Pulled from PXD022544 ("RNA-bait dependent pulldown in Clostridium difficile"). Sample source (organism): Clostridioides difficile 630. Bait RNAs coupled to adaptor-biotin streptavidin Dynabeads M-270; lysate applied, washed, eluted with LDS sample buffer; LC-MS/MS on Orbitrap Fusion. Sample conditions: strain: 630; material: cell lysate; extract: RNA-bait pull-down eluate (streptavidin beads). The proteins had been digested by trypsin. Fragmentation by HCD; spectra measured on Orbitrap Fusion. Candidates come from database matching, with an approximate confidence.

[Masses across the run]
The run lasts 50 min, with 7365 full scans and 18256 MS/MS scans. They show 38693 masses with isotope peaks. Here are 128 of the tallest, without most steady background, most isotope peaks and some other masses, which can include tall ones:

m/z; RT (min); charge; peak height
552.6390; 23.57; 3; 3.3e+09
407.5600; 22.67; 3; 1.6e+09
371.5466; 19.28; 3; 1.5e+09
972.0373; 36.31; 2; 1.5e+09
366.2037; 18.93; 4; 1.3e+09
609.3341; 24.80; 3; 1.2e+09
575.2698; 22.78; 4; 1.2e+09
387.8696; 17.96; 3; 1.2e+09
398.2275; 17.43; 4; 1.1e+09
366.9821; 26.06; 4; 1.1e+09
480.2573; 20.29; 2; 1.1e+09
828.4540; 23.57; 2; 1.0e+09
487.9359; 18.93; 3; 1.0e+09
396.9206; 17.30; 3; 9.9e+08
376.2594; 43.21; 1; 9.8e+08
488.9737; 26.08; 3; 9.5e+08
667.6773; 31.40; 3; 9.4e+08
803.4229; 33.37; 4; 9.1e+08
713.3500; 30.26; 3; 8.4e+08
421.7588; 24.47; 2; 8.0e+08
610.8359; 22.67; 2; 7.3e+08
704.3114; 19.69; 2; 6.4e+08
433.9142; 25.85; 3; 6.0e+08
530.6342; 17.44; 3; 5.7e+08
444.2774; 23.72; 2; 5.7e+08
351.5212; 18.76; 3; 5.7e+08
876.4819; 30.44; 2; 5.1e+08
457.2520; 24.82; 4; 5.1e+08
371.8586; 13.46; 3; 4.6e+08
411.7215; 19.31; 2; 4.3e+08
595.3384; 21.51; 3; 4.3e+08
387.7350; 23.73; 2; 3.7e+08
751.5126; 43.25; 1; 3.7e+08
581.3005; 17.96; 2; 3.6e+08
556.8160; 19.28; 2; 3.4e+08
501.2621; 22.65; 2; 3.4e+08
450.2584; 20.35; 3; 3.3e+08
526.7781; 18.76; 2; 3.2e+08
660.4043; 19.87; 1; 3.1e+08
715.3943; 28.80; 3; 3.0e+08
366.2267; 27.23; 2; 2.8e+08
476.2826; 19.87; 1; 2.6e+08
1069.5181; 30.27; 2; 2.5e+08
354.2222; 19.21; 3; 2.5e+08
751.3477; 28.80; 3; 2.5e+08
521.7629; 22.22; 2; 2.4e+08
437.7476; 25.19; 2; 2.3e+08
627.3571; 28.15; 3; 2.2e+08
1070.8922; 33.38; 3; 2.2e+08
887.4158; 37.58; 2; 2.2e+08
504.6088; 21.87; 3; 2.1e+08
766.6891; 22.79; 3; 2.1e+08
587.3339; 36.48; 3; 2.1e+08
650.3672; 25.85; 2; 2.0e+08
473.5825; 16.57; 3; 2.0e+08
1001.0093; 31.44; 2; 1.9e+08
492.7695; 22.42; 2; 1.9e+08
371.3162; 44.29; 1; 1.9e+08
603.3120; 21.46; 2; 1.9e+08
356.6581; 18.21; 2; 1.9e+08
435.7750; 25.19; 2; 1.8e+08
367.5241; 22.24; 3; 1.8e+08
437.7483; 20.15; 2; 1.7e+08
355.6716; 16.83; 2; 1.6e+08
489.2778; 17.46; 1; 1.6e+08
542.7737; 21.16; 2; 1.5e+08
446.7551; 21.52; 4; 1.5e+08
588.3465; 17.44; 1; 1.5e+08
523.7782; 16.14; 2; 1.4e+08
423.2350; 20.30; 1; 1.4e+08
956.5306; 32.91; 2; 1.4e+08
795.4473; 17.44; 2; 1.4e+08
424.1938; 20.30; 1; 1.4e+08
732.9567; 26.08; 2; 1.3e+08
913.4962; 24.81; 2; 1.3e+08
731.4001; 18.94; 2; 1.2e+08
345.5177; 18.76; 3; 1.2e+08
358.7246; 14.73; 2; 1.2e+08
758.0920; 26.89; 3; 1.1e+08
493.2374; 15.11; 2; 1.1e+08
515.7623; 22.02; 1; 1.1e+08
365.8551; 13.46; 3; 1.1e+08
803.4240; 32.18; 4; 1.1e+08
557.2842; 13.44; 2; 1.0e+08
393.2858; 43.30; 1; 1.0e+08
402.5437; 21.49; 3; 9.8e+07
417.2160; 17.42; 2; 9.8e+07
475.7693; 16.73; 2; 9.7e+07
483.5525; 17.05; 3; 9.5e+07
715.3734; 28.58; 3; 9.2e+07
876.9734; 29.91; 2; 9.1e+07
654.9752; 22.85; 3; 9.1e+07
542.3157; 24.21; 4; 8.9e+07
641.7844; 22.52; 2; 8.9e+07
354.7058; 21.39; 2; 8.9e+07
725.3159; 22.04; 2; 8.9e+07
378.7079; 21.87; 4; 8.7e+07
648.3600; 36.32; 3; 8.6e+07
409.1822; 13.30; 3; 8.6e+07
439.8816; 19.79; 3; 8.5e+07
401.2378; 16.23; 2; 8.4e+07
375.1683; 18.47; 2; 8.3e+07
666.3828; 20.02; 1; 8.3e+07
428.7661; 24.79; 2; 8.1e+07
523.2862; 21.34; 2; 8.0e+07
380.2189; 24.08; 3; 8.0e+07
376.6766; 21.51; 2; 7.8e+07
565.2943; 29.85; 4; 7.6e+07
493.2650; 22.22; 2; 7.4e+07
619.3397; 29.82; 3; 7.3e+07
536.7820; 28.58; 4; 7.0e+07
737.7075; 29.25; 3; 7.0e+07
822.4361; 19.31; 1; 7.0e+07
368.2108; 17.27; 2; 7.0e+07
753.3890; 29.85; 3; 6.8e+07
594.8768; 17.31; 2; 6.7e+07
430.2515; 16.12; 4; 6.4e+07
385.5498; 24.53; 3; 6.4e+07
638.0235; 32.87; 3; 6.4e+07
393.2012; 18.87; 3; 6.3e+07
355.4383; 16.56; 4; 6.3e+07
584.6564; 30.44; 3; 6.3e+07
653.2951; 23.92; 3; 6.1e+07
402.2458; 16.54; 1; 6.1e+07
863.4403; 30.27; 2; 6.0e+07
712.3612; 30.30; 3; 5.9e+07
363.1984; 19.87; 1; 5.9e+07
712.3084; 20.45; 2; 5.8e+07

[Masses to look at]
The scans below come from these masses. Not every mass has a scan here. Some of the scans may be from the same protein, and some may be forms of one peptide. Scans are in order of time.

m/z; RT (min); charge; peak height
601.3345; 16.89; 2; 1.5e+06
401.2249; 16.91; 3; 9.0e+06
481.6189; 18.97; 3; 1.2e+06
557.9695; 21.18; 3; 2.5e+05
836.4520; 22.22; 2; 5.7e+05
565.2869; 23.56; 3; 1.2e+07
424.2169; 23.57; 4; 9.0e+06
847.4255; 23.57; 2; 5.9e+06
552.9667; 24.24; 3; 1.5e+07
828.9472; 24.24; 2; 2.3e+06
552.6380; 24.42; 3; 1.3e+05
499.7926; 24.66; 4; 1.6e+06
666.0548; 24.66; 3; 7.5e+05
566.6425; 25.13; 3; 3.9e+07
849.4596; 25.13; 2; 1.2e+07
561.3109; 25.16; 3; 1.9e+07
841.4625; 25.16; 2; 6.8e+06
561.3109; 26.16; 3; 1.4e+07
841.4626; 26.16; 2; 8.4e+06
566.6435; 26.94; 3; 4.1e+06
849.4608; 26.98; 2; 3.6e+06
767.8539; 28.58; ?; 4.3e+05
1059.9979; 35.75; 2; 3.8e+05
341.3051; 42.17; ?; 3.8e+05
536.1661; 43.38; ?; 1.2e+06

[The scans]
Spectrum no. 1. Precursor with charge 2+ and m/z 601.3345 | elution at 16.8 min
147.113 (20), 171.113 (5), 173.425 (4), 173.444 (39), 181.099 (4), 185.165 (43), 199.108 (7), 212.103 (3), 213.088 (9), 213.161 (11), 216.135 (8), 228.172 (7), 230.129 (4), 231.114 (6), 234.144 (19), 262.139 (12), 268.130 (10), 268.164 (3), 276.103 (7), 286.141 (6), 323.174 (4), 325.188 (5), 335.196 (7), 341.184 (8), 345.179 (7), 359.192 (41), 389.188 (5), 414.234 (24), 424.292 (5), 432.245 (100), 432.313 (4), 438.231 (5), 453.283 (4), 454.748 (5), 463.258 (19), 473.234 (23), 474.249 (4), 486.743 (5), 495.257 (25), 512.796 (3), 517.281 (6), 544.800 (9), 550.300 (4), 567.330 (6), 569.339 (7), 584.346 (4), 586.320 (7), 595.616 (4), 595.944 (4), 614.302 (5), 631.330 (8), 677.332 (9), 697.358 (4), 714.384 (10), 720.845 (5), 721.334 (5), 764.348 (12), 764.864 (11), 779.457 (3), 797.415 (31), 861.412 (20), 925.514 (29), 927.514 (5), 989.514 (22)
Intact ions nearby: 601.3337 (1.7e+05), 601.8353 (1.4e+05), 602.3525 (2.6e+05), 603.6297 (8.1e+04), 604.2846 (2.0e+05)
Candidate: IVKM[+15.9949]QINPDK (confidence 0.99)
Protein: Polyribonucleotide nucleotidyltransferase (pnp, Q18BI4)
Marked peaks: 147.113 y(1), 185.165 a(2), 213.161 b(2), 262.139 y(2), 325.188 internal INP, 341.184 y(3)-H2O, 359.192 y(3), 389.188 internal M[+15.9949]QI, 424.292 b(4)-CH4SO, 463.258 y(8)-CH4SO++, 473.234 y(4), 486.743 y(8)-NH3++, 495.257 y(8)++, 517.281 internal KM[+15.9949]QI, 586.320 y(5), 697.358 y(6)-NH3, 714.384 y(6), 797.415 y(7)-CH4SO, 861.412 y(7), 925.514 y(8)-CH4SO, 989.514 y(8)

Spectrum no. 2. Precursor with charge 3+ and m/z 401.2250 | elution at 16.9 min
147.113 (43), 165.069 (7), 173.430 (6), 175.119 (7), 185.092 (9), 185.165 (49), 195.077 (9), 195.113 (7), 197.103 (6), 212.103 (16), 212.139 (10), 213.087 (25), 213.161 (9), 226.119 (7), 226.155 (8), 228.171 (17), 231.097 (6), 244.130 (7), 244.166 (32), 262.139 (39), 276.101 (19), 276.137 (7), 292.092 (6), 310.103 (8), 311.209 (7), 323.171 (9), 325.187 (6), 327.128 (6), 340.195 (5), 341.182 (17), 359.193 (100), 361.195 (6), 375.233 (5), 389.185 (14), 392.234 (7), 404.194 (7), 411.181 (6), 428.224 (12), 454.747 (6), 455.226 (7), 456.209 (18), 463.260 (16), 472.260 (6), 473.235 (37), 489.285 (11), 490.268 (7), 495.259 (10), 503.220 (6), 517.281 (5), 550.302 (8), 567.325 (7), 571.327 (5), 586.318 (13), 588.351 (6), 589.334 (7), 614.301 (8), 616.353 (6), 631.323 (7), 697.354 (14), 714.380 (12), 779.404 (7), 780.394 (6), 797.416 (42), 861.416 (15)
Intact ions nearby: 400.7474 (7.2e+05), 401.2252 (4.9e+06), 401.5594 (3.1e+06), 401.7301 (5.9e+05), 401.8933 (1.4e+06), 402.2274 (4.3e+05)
Same neutral mass as scan 1, in a different charge state and at about the same time. The peaks in common include that scan's y(1), y(2), y(3), y(4), y(5), y(6), y(7) and y(8)++.
Candidate: IVKM[+15.9949]QINPDK (confidence 0.99)
Protein: Polyribonucleotide nucleotidyltransferase (pnp, Q18BI4)
Marked peaks: 147.113 y(1), 185.092 internal PD-CO, 185.165 a(2), 212.103 internal NP, 213.087 internal PD, 213.161 b(2), 228.171 internal VK, 244.130 y(2)-H2O, 262.139 y(2), 276.101 internal M[+15.9949]Q, 276.137 internal KM[+15.9949], 325.187 internal INP, 327.128 internal NPD, 341.182 y(3)-H2O, 359.193 y(3), 389.185 internal M[+15.9949]QI, 404.194 internal KM[+15.9949]Q, 455.226 y(4)-H2O, 456.209 y(4)-NH3, 463.260 y(8)-CH4SO++, 473.235 y(4), 495.259 y(8)++, 517.281 internal KM[+15.9949]QI, 586.318 y(5), 588.351 a(5), 616.353 b(5), 697.354 y(6)-NH3, 714.380 y(6), 797.416 y(7)-CH4SO, 861.416 y(7)

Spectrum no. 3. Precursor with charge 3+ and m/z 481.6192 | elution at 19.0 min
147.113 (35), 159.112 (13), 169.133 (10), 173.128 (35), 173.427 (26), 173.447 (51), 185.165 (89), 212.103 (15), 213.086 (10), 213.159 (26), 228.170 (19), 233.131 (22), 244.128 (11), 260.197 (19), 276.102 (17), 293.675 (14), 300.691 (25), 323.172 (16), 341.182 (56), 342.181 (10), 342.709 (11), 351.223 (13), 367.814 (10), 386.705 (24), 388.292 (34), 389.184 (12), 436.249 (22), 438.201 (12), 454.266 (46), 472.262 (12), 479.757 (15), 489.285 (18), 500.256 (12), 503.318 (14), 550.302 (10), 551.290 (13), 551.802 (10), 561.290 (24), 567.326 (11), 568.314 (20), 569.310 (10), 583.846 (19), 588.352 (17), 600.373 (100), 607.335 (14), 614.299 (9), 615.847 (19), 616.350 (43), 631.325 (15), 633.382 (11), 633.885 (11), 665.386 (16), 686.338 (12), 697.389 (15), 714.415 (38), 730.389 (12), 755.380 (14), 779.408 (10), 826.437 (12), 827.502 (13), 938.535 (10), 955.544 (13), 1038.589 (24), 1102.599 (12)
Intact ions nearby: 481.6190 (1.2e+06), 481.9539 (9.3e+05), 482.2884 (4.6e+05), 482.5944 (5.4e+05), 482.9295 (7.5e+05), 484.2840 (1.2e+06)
Compared with scan 1, the neutral mass is about 241.18 Da heavier. Recurring here: scan 1's b(2) and y(1). Shifted by that mass: scan 1's y(2) to 503.318 (y(4) here), y(3) to 600.373 (y(5) here), y(4) to 714.415 (y(6) here), y(5) to 827.502 (y(7) here), y(6) to 955.544 (y(8) here).
Candidate: IVKM[+15.9949]QINPDKIK (confidence 0.99)
Protein: Polyribonucleotide nucleotidyltransferase (pnp, Q18BI4)
Marked peaks: 147.113 y(1), 185.165 a(2), 212.103 internal NP, 213.086 internal PD, 213.159 b(2), 228.170 internal VK, 244.128 internal DK, 260.197 y(2), 276.102 internal M[+15.9949]Q, 300.691 y(5)++, 341.182 internal PDK, 388.292 y(3), 389.184 internal M[+15.9949]QI, 454.266 internal PDKI, 503.318 y(4), 551.802 y(9)++, 583.846 y(10)-CH4SO++, 588.352 a(5), 600.373 y(5), 607.335 y(10)-NH3++, 615.847 y(10)++, 616.350 b(5), 633.382 y(11)-CH4SO++, 633.885 y(11)-CH4SO++ M+1, 665.386 y(11)++, 697.389 y(6)-NH3, 714.415 y(6), 826.437 b(7)-NH3, 827.502 y(7), 938.535 y(8)-NH3, 955.544 y(8), 1038.589 y(9)-CH4SO, 1102.599 y(9)

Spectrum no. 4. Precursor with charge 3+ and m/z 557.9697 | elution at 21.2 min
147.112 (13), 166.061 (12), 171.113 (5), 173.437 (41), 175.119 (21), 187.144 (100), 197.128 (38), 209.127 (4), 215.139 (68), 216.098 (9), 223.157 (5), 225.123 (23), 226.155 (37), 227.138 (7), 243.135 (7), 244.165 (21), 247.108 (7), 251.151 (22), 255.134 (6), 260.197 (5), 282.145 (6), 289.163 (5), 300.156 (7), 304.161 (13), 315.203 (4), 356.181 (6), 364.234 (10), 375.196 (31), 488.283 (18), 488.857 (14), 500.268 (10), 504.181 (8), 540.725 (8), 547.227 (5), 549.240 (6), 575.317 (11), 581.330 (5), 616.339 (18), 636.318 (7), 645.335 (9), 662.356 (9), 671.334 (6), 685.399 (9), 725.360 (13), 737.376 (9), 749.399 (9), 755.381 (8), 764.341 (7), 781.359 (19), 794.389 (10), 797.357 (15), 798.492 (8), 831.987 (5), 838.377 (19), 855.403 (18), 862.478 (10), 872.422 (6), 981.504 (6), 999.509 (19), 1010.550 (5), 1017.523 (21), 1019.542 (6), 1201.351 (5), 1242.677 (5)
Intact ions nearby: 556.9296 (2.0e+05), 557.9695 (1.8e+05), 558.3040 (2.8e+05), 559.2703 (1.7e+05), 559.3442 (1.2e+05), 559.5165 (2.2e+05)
Candidate: TISQPKP[+15.9949]ELSPYAPK (confidence 0.70)
Protein: Polyribonucleotide nucleotidyltransferase (pnp, Q18BI4), if the peptide is right
Marked peaks: 147.112 y(1), 187.144 a(2), 197.128 b(2)-H2O, 215.139 b(2), 226.155 y(2)-H2O, 227.138 y(2)-NH3, 244.165 y(2), 315.203 y(3), 356.181 internal P[+15.9949]EL, 500.268 y(9)-H2O++, 575.317 y(5), 581.330 internal PKP[+15.9949]EL, 662.356 y(6), 999.509 y(9)-H2O, 1010.550 b(9), 1017.523 y(9), 1242.677 y(11)

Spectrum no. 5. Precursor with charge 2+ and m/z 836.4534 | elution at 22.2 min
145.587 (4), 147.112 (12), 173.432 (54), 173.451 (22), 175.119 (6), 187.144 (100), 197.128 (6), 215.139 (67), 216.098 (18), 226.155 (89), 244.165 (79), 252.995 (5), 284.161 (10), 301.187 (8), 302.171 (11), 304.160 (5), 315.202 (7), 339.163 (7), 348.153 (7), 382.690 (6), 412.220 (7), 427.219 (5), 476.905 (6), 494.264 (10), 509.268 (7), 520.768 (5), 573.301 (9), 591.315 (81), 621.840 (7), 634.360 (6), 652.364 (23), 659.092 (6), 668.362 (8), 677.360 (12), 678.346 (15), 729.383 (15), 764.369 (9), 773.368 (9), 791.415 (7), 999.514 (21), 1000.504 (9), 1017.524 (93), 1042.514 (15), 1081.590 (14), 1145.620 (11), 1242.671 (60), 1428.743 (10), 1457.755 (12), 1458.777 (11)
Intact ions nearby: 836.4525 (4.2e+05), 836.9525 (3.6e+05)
Candidate: TISQPKPELSP[+15.9949]YAPK (confidence 0.70)
Protein: Polyribonucleotide nucleotidyltransferase (pnp, Q18BI4), if the peptide is right
Marked peaks: 147.112 y(1), 187.144 a(2), 197.128 b(2)-H2O, 215.139 b(2), 216.098 internal SQ, 226.155 y(2)-H2O, 244.165 y(2), 284.161 b(3)-H2O, 302.171 b(3), 315.202 y(3), 348.153 internal P[+15.9949]YA, 412.220 b(4)-H2O, 427.219 internal PELS, 509.268 y(9)++, 591.315 y(5), 621.840 y(11)++, 652.364 internal PKPELS, 677.360 y(12)-NH3++, 678.346 y(6), 729.383 y(13)++, 999.514 y(9)-H2O, 1000.504 y(9)-NH3, 1017.524 y(9), 1081.590 b(10), 1145.620 y(10), 1242.671 y(11), 1428.743 b(13), 1457.755 y(13)

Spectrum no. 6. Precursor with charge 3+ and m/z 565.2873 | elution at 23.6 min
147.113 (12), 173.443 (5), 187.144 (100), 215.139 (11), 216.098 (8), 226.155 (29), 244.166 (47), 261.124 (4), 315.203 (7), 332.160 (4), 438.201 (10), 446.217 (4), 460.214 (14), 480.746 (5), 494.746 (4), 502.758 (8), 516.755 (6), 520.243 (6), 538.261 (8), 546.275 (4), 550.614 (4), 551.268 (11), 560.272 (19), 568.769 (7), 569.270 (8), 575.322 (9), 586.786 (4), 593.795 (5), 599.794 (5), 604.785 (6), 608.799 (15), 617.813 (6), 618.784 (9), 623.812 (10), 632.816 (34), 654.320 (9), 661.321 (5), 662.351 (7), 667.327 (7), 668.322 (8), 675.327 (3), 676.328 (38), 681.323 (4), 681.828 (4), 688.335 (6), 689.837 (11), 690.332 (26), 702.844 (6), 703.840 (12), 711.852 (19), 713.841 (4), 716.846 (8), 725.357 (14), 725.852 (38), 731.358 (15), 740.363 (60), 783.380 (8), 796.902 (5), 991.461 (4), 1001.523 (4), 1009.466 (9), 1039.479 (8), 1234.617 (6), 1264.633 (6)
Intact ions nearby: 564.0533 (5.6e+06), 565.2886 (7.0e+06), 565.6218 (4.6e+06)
Candidate: TISQPKPELSPYAPK with a calcium ion in place of two protons (+37.947 Da) (unlocalised) (confidence 0.90)
Protein: Polyribonucleotide nucleotidyltransferase (pnp, Q18BI4)
Marked peaks: 147.113 y(1), 187.144 a(2), 215.139 b(2), 216.098 internal SQ, 226.155 y(2)-H2O, 244.166 y(2), 261.124 internal PY, 315.203 y(3), 332.160 internal PYA, 460.214 b(8)++, 516.755 b(9)++, 520.243 y(9)++, 551.268 b(10)-H2O++, 560.272 b(10)++, 575.322 y(5), 599.794 b(11)-H2O++, 608.799 b(11)++, 623.812 y(11)-H2O++, 632.816 y(11)++, 662.351 y(6), 681.323 b(12)-H2O++, 681.828 b(12)-H2O++ M+1, 688.335 y(12)-NH3++, 690.332 b(12)++, 716.846 b(13)-H2O++, 725.852 b(13)++, 731.358 y(13)-H2O++, 740.363 y(13)++, 796.902 y(14)++, 1039.479 y(9), 1264.633 y(11)

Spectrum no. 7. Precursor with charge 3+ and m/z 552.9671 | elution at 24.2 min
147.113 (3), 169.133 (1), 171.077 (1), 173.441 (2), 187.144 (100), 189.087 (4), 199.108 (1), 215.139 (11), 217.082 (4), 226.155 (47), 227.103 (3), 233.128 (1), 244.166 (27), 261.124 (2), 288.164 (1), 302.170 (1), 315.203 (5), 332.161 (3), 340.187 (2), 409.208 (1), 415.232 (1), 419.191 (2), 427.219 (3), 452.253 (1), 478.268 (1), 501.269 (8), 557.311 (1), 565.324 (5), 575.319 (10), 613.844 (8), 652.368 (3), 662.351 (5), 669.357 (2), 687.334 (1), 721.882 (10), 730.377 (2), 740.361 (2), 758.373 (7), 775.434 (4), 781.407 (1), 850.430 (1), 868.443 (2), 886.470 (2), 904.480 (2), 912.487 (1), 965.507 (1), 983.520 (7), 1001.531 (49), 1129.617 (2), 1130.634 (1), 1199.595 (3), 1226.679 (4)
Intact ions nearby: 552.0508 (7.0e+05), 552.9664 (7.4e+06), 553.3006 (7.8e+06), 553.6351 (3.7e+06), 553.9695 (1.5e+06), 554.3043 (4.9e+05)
Against scan 6, the neutral mass is about 36.96 Da lighter. Shared peaks include scan 6's b(2), y(1), y(2), y(3), y(5) and y(6). Moved by the same mass, divided by the ion's charge: that scan's y(13)++ to 721.882.
Candidate: TISQ[+0.9840]PKPELSPYAPK (confidence 0.99)
Protein: Polyribonucleotide nucleotidyltransferase (pnp, Q18BI4)
Marked peaks: 147.113 y(1), 187.144 a(2), 189.087 internal SQ[+0.9840]-CO, 199.108 internal Q[+0.9840]P-CO, 215.139 b(2), 217.082 internal SQ[+0.9840], 226.155 y(2)-H2O, 227.103 internal Q[+0.9840]P, 233.128 internal PY-CO, 244.166 y(2), 261.124 internal PY, 288.164 y(5)++, 302.170 b(3), 315.203 y(3), 332.161 internal PYA, 340.187 internal PEL, 419.191 internal SPYA, 427.219 internal ISQ[+0.9840]P, 452.253 internal Q[+0.9840]PKP, 478.268 y(4), 501.269 y(9)++, 575.319 y(5), 613.844 y(11)++, 652.368 internal PKPELS, 662.351 y(6), 669.357 y(12)-H2O++, 687.334 internal PELSPY, 721.882 y(13)++, 775.434 y(7), 886.470 y(8)-H2O, 904.480 y(8), 983.520 y(9)-H2O, 1001.531 y(9), 1129.617 y(10), 1226.679 y(11)

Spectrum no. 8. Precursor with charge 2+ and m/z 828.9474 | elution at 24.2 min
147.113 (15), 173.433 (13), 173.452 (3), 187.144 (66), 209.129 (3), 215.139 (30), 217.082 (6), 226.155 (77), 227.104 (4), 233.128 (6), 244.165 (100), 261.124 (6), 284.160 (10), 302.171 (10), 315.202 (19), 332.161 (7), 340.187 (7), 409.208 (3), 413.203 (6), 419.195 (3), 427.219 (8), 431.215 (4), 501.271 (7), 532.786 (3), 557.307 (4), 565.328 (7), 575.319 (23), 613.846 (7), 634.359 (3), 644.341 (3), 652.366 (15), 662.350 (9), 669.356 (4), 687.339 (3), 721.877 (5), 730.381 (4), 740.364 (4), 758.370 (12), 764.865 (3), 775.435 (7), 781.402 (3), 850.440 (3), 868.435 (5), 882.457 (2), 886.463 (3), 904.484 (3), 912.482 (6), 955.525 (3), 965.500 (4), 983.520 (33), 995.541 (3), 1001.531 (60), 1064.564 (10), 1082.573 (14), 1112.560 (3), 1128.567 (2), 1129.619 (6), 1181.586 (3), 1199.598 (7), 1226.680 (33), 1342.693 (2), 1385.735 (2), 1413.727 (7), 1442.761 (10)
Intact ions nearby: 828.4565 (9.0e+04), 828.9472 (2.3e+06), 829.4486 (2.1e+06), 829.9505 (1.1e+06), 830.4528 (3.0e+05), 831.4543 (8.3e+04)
The same neutral mass as scan 7, at another charge and at about the same time. Shared peaks include scan 7's y(7), y(8), y(9), y(9)++, y(10), y(11), y(11)++ and y(13)++.
Candidate: TISQ[+0.9840]PKPELSPYAPK (confidence 0.99)
Protein: Polyribonucleotide nucleotidyltransferase (pnp, Q18BI4)
Marked peaks: 147.113 y(1), 187.144 a(2), 215.139 b(2), 217.082 internal SQ[+0.9840], 226.155 y(2)-H2O, 227.104 internal Q[+0.9840]P, 233.128 internal PY-CO, 244.165 y(2), 261.124 internal PY, 284.160 b(3)-H2O, 302.171 b(3), 315.202 y(3), 332.161 internal PYA, 340.187 internal PEL, 413.203 b(4)-H2O, 419.195 internal SPYA, 427.219 internal ISQ[+0.9840]P, 431.215 b(4), 501.271 y(9)++, 532.786 b(10)-H2O++, 575.319 y(5), 613.846 y(11)++, 644.341 y(6)-H2O, 652.366 internal PKPELS, 662.350 y(6), 669.356 y(12)-H2O++, 687.339 internal PELSPY, 721.877 y(13)++, 775.435 y(7), 882.457 b(8), 886.463 y(8)-H2O, 904.484 y(8), 983.520 y(9)-H2O, 995.541 b(9), 1001.531 y(9), 1064.564 b(10)-H2O, 1082.573 b(10), 1129.619 y(10), 1226.680 y(11), 1342.693 b(12), 1385.735 a(13), 1413.727 b(13), 1442.761 y(13)

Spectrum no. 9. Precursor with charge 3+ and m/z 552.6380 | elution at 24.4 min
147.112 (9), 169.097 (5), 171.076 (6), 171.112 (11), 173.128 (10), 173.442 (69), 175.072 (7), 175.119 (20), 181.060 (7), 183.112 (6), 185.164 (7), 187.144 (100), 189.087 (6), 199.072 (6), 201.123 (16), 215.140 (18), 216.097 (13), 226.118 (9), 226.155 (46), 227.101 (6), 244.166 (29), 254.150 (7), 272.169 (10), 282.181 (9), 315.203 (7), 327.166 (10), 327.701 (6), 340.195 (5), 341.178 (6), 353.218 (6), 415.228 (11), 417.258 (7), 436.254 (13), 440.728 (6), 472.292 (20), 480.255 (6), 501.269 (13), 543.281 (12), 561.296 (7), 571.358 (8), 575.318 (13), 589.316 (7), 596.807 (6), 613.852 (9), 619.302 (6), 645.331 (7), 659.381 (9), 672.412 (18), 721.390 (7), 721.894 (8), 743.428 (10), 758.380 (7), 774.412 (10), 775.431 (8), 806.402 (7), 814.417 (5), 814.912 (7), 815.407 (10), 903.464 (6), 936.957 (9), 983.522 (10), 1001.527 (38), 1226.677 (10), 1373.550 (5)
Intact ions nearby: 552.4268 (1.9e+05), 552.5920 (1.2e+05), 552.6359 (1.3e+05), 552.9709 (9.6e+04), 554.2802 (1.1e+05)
Compared with scan 7, this peptide measures about 0.99 Da lighter. Shared peaks include that scan's y(2), y(3), y(5), y(7), y(9), y(9)++, y(11) and y(11)++. Shifted by that mass, divided by the ion's charge: that scan's y(13)++ to 721.390.
Candidate: TISQPKPELSPYAPK (confidence 0.99)
Protein: Polyribonucleotide nucleotidyltransferase (pnp, Q18BI4)
Marked peaks: 147.112 y(1), 187.144 a(2), 215.140 b(2), 226.155 y(2)-H2O, 244.166 y(2), 315.203 y(3), 501.269 y(9)++, 575.318 y(5), 613.852 y(11)++, 645.331 y(6)-NH3, 721.390 y(13)++, 721.894 y(13)++ M+1, 775.431 y(7), 983.522 y(9)-H2O, 1001.527 y(9), 1226.677 y(11)

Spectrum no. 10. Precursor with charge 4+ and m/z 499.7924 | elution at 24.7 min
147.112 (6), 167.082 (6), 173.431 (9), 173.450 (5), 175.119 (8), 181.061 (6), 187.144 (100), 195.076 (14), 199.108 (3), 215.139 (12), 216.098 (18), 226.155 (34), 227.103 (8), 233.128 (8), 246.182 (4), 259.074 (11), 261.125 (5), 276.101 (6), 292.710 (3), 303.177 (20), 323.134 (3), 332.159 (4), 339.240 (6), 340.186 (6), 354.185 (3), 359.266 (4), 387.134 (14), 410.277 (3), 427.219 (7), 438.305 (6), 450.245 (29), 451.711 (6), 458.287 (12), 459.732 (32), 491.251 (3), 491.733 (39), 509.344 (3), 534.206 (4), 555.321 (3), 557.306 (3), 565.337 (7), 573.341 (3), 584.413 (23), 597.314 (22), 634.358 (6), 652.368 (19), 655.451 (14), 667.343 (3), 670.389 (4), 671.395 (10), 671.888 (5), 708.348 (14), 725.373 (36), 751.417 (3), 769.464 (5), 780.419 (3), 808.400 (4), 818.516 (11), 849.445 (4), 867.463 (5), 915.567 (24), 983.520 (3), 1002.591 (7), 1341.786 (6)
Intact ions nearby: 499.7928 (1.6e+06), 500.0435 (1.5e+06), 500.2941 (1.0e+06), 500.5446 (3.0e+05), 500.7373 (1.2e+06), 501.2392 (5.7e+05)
Relative to scan 9, this peptide measures about 340.25 Da heavier. Recurring here: scan 9's b(2) and y(1). Shifted by that mass, divided by the ion's charge: that scan's y(2) to 584.413 (y(5) here), y(3) to 655.451 (y(6) here), y(5) to 915.567 (y(8) here), y(9) to 1341.786 (y(12) here), y(9)++ to 671.395 (y(12)++ here).
Candidate: TISQPKPELSPYAPKIVK (confidence 0.99)
Protein: Polyribonucleotide nucleotidyltransferase (pnp, Q18BI4)
Marked peaks: 147.112 y(1), 187.144 a(2), 215.139 b(2), 246.182 y(2), 292.710 y(5)++, 332.159 internal PYA, 339.240 internal PKI, 340.186 internal PEL, 359.266 y(3), 410.277 internal APKI, 427.219 internal PELS, 438.305 internal PKIV, 458.287 y(8)++, 557.306 internal PYAPK, 565.337 internal PKPEL, 584.413 y(5), 652.368 internal PKPELS, 655.451 y(6), 670.389 internal PYAPKI, 671.395 y(12)++, 818.516 y(7), 915.567 y(8), 1002.591 y(9), 1341.786 y(12)

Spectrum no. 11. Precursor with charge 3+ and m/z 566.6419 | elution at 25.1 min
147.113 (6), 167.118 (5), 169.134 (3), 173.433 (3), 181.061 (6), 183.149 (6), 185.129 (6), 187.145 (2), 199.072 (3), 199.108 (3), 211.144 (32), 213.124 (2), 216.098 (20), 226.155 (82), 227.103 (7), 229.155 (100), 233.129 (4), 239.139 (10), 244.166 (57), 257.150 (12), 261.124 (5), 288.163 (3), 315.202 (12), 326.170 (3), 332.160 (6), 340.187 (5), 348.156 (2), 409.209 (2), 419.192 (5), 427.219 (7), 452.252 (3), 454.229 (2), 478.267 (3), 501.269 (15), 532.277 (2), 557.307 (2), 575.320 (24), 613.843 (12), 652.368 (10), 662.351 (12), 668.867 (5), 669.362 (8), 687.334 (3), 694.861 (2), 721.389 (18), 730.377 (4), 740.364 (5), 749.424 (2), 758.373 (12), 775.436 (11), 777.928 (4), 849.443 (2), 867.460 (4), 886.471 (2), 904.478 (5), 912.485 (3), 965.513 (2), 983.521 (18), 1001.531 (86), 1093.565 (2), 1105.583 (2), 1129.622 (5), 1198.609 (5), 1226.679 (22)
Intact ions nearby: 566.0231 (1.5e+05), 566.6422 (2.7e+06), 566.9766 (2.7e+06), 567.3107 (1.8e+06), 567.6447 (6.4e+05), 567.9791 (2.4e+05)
Compared with scan 9, this peptide measures about 42.01 Da heavier. Recurring here: that scan's y(3), y(5), y(7), y(9), y(9)++, y(11), y(11)++ and y(13)++. Shifted by that mass: scan 9's b(2) to 257.150.
Candidate: [+42.0106]-TISQPKPELSPYAPK (confidence 0.90)
Protein: Polyribonucleotide nucleotidyltransferase (pnp, Q18BI4)
Marked peaks: 147.113 y(1), 199.108 internal PE-CO, 216.098 internal SQ, 226.155 y(2)-H2O, 227.103 internal PE, 229.155 a(2), 233.129 internal PY-CO, 239.139 b(2)-H2O, 244.166 y(2), 257.150 b(2), 261.124 internal PY, 288.163 y(5)++, 315.202 y(3), 326.170 b(3)-H2O, 332.160 internal PYA, 340.187 internal PEL, 348.156 internal SPY, 419.192 internal SPYA, 427.219 internal PELS, 452.252 y(12)+++, 454.229 b(4)-H2O, 478.267 y(4), 501.269 y(9)++, 575.320 y(5), 613.843 y(11)++, 652.368 internal PKPELS, 662.351 y(6), 668.867 y(12)-H2O++, 669.362 y(12)-NH3++, 687.334 internal PELSPY, 721.389 y(13)++, 775.436 y(7), 777.928 y(14)++, 886.471 y(8)-H2O, 904.478 y(8), 983.521 y(9)-H2O, 1001.531 y(9), 1105.583 b(10)-H2O, 1129.622 y(10), 1226.679 y(11)

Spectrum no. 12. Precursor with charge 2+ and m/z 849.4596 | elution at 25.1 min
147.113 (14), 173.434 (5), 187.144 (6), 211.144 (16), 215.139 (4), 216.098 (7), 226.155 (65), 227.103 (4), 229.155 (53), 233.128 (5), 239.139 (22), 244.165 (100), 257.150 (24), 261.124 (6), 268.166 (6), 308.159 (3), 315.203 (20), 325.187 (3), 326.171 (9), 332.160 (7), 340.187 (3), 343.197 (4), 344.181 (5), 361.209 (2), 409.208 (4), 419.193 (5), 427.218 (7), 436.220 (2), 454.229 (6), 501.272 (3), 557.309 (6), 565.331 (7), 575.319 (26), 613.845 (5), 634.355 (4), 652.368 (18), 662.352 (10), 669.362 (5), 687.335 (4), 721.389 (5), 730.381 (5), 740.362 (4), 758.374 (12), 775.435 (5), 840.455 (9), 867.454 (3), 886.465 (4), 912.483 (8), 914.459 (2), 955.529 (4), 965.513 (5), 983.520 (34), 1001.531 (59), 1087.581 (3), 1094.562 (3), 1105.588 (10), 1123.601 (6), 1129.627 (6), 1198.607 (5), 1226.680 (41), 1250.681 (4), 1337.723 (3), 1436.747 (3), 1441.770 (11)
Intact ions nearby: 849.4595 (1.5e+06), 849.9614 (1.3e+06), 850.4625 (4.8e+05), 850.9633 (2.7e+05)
The same neutral mass as scan 11, in a different charge state and at about the same time. Recurring here: that scan's y(6), y(7), y(9), y(9)++, y(10), y(11), y(11)++ and y(13)++.
Candidate: [+42.0106]-TISQPKPELSPYAPK (confidence 0.90)
Protein: Polyribonucleotide nucleotidyltransferase (pnp, Q18BI4)
Marked peaks: 147.113 y(1), 216.098 internal SQ, 226.155 y(2)-H2O, 227.103 internal PE, 229.155 a(2), 233.128 internal PY-CO, 239.139 b(2)-H2O, 244.165 y(2), 257.150 b(2), 261.124 internal PY, 315.203 y(3), 326.171 b(3)-H2O, 332.160 internal PYA, 340.187 internal PEL, 344.181 b(3), 419.193 internal SPYA, 427.218 internal PELS, 454.229 b(4)-H2O, 501.272 y(9)++, 565.331 internal PKPEL, 575.319 y(5), 613.845 y(11)++, 652.368 internal PKPELS, 662.352 y(6), 669.362 y(12)-NH3++, 687.335 internal PELSPY, 721.389 y(13)++, 775.435 y(7), 840.455 parent-H2O++, 886.465 y(8)-H2O, 983.520 y(9)-H2O, 1001.531 y(9), 1105.588 b(10)-H2O, 1123.601 b(10), 1129.627 y(10), 1226.680 y(11), 1337.723 y(12)-NH3, 1436.747 b(13)-H2O, 1441.770 y(13)

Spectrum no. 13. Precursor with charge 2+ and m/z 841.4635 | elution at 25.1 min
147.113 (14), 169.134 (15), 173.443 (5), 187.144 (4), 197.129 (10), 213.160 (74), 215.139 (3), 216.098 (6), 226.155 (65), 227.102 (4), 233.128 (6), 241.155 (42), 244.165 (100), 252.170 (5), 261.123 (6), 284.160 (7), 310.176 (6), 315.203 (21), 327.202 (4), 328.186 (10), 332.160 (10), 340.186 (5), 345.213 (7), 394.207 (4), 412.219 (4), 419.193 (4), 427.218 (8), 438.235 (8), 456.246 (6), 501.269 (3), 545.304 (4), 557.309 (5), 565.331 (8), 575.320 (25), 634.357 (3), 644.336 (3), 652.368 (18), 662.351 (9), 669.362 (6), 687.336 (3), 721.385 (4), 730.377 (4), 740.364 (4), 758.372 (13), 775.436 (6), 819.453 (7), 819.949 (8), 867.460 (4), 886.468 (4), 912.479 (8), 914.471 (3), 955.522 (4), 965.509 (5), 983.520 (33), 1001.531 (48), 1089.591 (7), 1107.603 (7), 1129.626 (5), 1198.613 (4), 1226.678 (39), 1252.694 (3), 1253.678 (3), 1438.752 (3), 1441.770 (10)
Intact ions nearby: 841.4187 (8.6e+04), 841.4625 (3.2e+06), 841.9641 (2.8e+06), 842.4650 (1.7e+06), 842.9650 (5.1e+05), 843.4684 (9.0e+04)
Against scan 9, this peptide measures about 26.02 Da heavier. The peaks in common include that scan's y(2), y(3), y(5), y(7), y(9), y(9)++, y(11) and y(13)++. Moved by the same mass: scan 9's b(2) to 241.155.
Candidate: [+26.0157]-TISQPKPELSPYAPK (confidence 0.85)
Protein: Polyribonucleotide nucleotidyltransferase (pnp, Q18BI4)
Marked peaks: 147.113 y(1), 213.160 a(2), 216.098 internal SQ, 226.155 y(2)-H2O, 227.102 internal PE, 233.128 internal PY-CO, 241.155 b(2), 244.165 y(2), 261.123 internal PY, 310.176 b(3)-H2O, 315.203 y(3), 328.186 b(3), 332.160 internal PYA, 340.186 internal PEL, 419.193 internal SPYA, 427.218 internal PELS, 438.235 b(4)-H2O, 456.246 b(4), 501.269 y(9)++, 545.304 b(10)-H2O++, 565.331 internal PKPEL, 575.320 y(5), 644.336 y(6)-H2O, 652.368 internal PKPELS, 662.351 y(6), 669.362 y(12)-NH3++, 687.336 internal PELSPY, 721.385 y(13)++, 775.436 y(7), 886.468 y(8)-H2O, 983.520 y(9)-H2O, 1001.531 y(9), 1089.591 b(10)-H2O, 1107.603 b(10), 1129.626 y(10), 1226.678 y(11), 1438.752 b(13), 1441.770 y(13)

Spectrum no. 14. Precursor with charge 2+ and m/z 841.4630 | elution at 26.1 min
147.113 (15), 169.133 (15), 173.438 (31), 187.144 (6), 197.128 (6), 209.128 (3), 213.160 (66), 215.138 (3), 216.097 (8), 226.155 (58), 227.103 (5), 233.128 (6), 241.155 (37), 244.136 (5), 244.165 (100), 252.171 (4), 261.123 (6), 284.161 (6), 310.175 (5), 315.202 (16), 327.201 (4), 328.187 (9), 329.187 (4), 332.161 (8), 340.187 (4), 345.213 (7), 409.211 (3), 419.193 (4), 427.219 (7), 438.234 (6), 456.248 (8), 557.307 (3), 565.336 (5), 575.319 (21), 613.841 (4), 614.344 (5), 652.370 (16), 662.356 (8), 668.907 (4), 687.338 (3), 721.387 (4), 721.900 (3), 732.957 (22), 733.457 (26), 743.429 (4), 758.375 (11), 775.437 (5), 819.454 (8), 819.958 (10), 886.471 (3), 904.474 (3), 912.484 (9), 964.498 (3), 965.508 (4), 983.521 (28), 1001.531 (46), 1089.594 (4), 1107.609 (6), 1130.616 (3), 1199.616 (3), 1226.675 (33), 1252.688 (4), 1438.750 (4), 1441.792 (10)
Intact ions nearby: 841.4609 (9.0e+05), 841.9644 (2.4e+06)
The same precursor as scan 13. Recurring here: that scan's y(2), y(3), y(5), y(6), y(7), y(9), y(11) and y(13)++.
Candidate: [+26.0157]-TISQPKPELSPYAPK (confidence 0.90)
Protein: Polyribonucleotide nucleotidyltransferase (pnp, Q18BI4)
Marked peaks: 147.113 y(1), 213.160 a(2), 216.097 internal SQ, 226.155 y(2)-H2O, 227.103 internal PE, 233.128 internal PY-CO, 241.155 b(2), 244.165 y(2), 261.123 internal PY, 310.175 b(3)-H2O, 315.202 y(3), 328.187 b(3), 332.161 internal PYA, 340.187 internal PEL, 419.193 internal SPYA, 427.219 internal PELS, 438.234 b(4)-H2O, 456.248 b(4), 565.336 internal PKPEL, 575.319 y(5), 613.841 y(11)++, 614.344 y(11)++ M+1, 652.370 internal PKPELS, 662.356 y(6), 687.338 internal PELSPY, 721.387 y(13)++, 775.437 y(7), 886.471 y(8)-H2O, 904.474 y(8), 983.521 y(9)-H2O, 1001.531 y(9), 1089.594 b(10)-H2O, 1107.609 b(10), 1226.675 y(11), 1438.750 b(13)

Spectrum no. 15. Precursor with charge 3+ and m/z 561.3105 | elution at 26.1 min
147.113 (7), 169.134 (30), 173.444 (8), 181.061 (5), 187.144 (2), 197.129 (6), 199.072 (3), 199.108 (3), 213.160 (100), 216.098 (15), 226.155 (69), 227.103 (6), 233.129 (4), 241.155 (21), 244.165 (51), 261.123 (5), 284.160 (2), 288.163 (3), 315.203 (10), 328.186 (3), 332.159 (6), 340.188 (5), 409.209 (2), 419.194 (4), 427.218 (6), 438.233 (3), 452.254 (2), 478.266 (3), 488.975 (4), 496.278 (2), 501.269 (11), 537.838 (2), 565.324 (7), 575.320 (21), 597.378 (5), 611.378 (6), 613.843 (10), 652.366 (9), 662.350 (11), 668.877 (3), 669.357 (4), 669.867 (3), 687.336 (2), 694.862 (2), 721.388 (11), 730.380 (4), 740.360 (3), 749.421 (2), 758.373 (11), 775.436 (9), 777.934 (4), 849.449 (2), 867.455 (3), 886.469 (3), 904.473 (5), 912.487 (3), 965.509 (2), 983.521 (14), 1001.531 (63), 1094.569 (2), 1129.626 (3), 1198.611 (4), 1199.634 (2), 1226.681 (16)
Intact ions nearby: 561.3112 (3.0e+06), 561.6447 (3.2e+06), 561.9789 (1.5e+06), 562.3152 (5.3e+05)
The same neutral mass as scan 14, at another charge and at about the same time. Shared peaks include that scan's y(5), y(6), y(7), y(8), y(9), y(11), y(11)++ and y(13)++.
Candidate: [+26.0157]-TISQPKPELSPYAPK (confidence 0.90)
Protein: Polyribonucleotide nucleotidyltransferase (pnp, Q18BI4)
Marked peaks: 147.113 y(1), 199.108 internal PE-CO, 213.160 a(2), 216.098 internal SQ, 226.155 y(2)-H2O, 227.103 internal PE, 233.129 internal PY-CO, 241.155 b(2), 244.165 y(2), 261.123 internal PY, 288.163 y(5)++, 315.203 y(3), 328.186 b(3), 332.159 internal PYA, 340.188 internal PEL, 419.194 internal SPYA, 427.218 internal PELS, 438.233 b(4)-H2O, 452.254 y(12)+++, 478.266 y(4), 501.269 y(9)++, 575.320 y(5), 613.843 y(11)++, 652.366 internal PKPELS, 662.350 y(6), 669.357 y(12)-NH3++, 687.336 internal PELSPY, 721.388 y(13)++, 775.436 y(7), 777.934 y(14)++, 886.469 y(8)-H2O, 904.473 y(8), 983.521 y(9)-H2O, 1001.531 y(9), 1129.626 y(10), 1226.681 y(11)

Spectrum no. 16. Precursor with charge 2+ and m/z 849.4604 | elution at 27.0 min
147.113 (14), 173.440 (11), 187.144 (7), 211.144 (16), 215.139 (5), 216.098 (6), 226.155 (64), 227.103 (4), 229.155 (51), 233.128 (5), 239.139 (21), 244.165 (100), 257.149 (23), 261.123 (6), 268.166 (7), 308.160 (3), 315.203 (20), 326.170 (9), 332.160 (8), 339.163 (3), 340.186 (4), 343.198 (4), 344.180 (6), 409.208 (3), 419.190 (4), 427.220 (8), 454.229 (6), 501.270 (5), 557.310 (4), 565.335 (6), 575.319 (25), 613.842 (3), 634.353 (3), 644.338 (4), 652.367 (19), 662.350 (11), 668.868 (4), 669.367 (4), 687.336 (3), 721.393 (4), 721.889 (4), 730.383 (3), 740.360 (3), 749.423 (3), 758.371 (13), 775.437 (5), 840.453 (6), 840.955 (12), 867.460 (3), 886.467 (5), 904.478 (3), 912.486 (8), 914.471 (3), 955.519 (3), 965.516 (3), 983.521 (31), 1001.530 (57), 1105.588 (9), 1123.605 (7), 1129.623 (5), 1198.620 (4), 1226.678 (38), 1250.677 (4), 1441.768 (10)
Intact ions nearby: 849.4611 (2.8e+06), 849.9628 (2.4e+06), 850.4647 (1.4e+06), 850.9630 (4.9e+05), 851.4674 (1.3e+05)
Same precursor as scan 12, but 2 min later. Shared peaks include scan 12's y(7), y(9), y(9)++, y(10), y(11), y(11)++, y(13) and y(13)++.
Candidate: [+42.0106]-TISQPKPELSPYAPK (confidence 0.90)
Protein: Polyribonucleotide nucleotidyltransferase (pnp, Q18BI4)
Marked peaks: 147.113 y(1), 216.098 internal SQ, 226.155 y(2)-H2O, 227.103 internal PE, 229.155 a(2), 233.128 internal PY-CO, 239.139 b(2)-H2O, 244.165 y(2), 257.149 b(2), 261.123 internal PY, 315.203 y(3), 326.170 b(3)-H2O, 332.160 internal PYA, 340.186 internal PEL, 344.180 b(3), 419.190 internal SPYA, 427.220 internal PELS, 454.229 b(4)-H2O, 501.270 y(9)++, 565.335 internal PKPEL, 575.319 y(5), 613.842 y(11)++, 644.338 y(6)-H2O, 652.367 internal PKPELS, 662.350 y(6), 668.868 y(12)-H2O++, 669.367 y(12)-H2O++ M+1, 687.336 internal PELSPY, 721.393 y(13)++, 721.889 y(13)++ M+1, 775.437 y(7), 840.453 parent-H2O++, 840.955 parent-H2O++ M+1, 886.467 y(8)-H2O, 904.478 y(8), 983.521 y(9)-H2O, 1001.530 y(9), 1105.588 b(10)-H2O, 1123.605 b(10), 1129.623 y(10), 1226.678 y(11), 1441.768 y(13)

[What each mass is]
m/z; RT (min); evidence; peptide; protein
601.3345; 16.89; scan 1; IVKM[+15.9949]QINPDK; pnp
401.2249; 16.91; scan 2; IVKM[+15.9949]QINPDK; pnp
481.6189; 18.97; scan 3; IVKM[+15.9949]QINPDKIK; pnp
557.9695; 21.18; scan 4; TISQPKP[+15.9949]ELSPYAPK (uncertain); pnp, if the peptide is right
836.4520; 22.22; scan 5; TISQPKPELSP[+15.9949]YAPK (uncertain); pnp, if the peptide is right
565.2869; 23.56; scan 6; TISQPKPELSPYAPK, carrying a calcium ion in place of two protons (+37.947 Da) at an undetermined site; pnp
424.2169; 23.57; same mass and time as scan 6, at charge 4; TISQPKPELSPYAPK plus a calcium ion in place of two protons (+37.947 Da), site not determined; pnp
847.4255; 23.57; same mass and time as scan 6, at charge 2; TISQPKPELSPYAPK with a calcium ion in place of two protons (+37.947 Da); the site is not settled; pnp
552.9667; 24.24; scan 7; TISQ[+0.9840]PKPELSPYAPK; pnp
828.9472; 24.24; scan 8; TISQ[+0.9840]PKPELSPYAPK; pnp
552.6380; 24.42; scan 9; TISQPKPELSPYAPK; pnp
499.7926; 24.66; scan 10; TISQPKPELSPYAPKIVK; pnp
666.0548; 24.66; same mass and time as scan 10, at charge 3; TISQPKPELSPYAPKIVK; pnp
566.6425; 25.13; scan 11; [+42.0106]-TISQPKPELSPYAPK; pnp
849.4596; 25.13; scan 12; [+42.0106]-TISQPKPELSPYAPK; pnp
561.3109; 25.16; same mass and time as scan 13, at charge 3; [+26.0157]-TISQPKPELSPYAPK; pnp
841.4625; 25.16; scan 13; [+26.0157]-TISQPKPELSPYAPK; pnp
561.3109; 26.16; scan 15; [+26.0157]-TISQPKPELSPYAPK; pnp
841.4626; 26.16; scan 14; [+26.0157]-TISQPKPELSPYAPK; pnp
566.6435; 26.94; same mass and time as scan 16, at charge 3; [+42.0106]-TISQPKPELSPYAPK; pnp
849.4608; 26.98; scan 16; [+42.0106]-TISQPKPELSPYAPK; pnp
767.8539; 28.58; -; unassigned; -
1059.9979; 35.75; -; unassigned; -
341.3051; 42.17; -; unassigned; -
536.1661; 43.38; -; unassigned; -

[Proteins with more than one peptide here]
- Scans 1, 2, 3, 6, 7, 8, 9, 10, 11, 12, 13, 14, 15 and 16: 4 peptides of Polyribonucleotide nucleotidyltransferase (pnp, Q18BI4). These scans cover residues 542-568 of its 703 residues. Scans 4 and 5 may belong here too.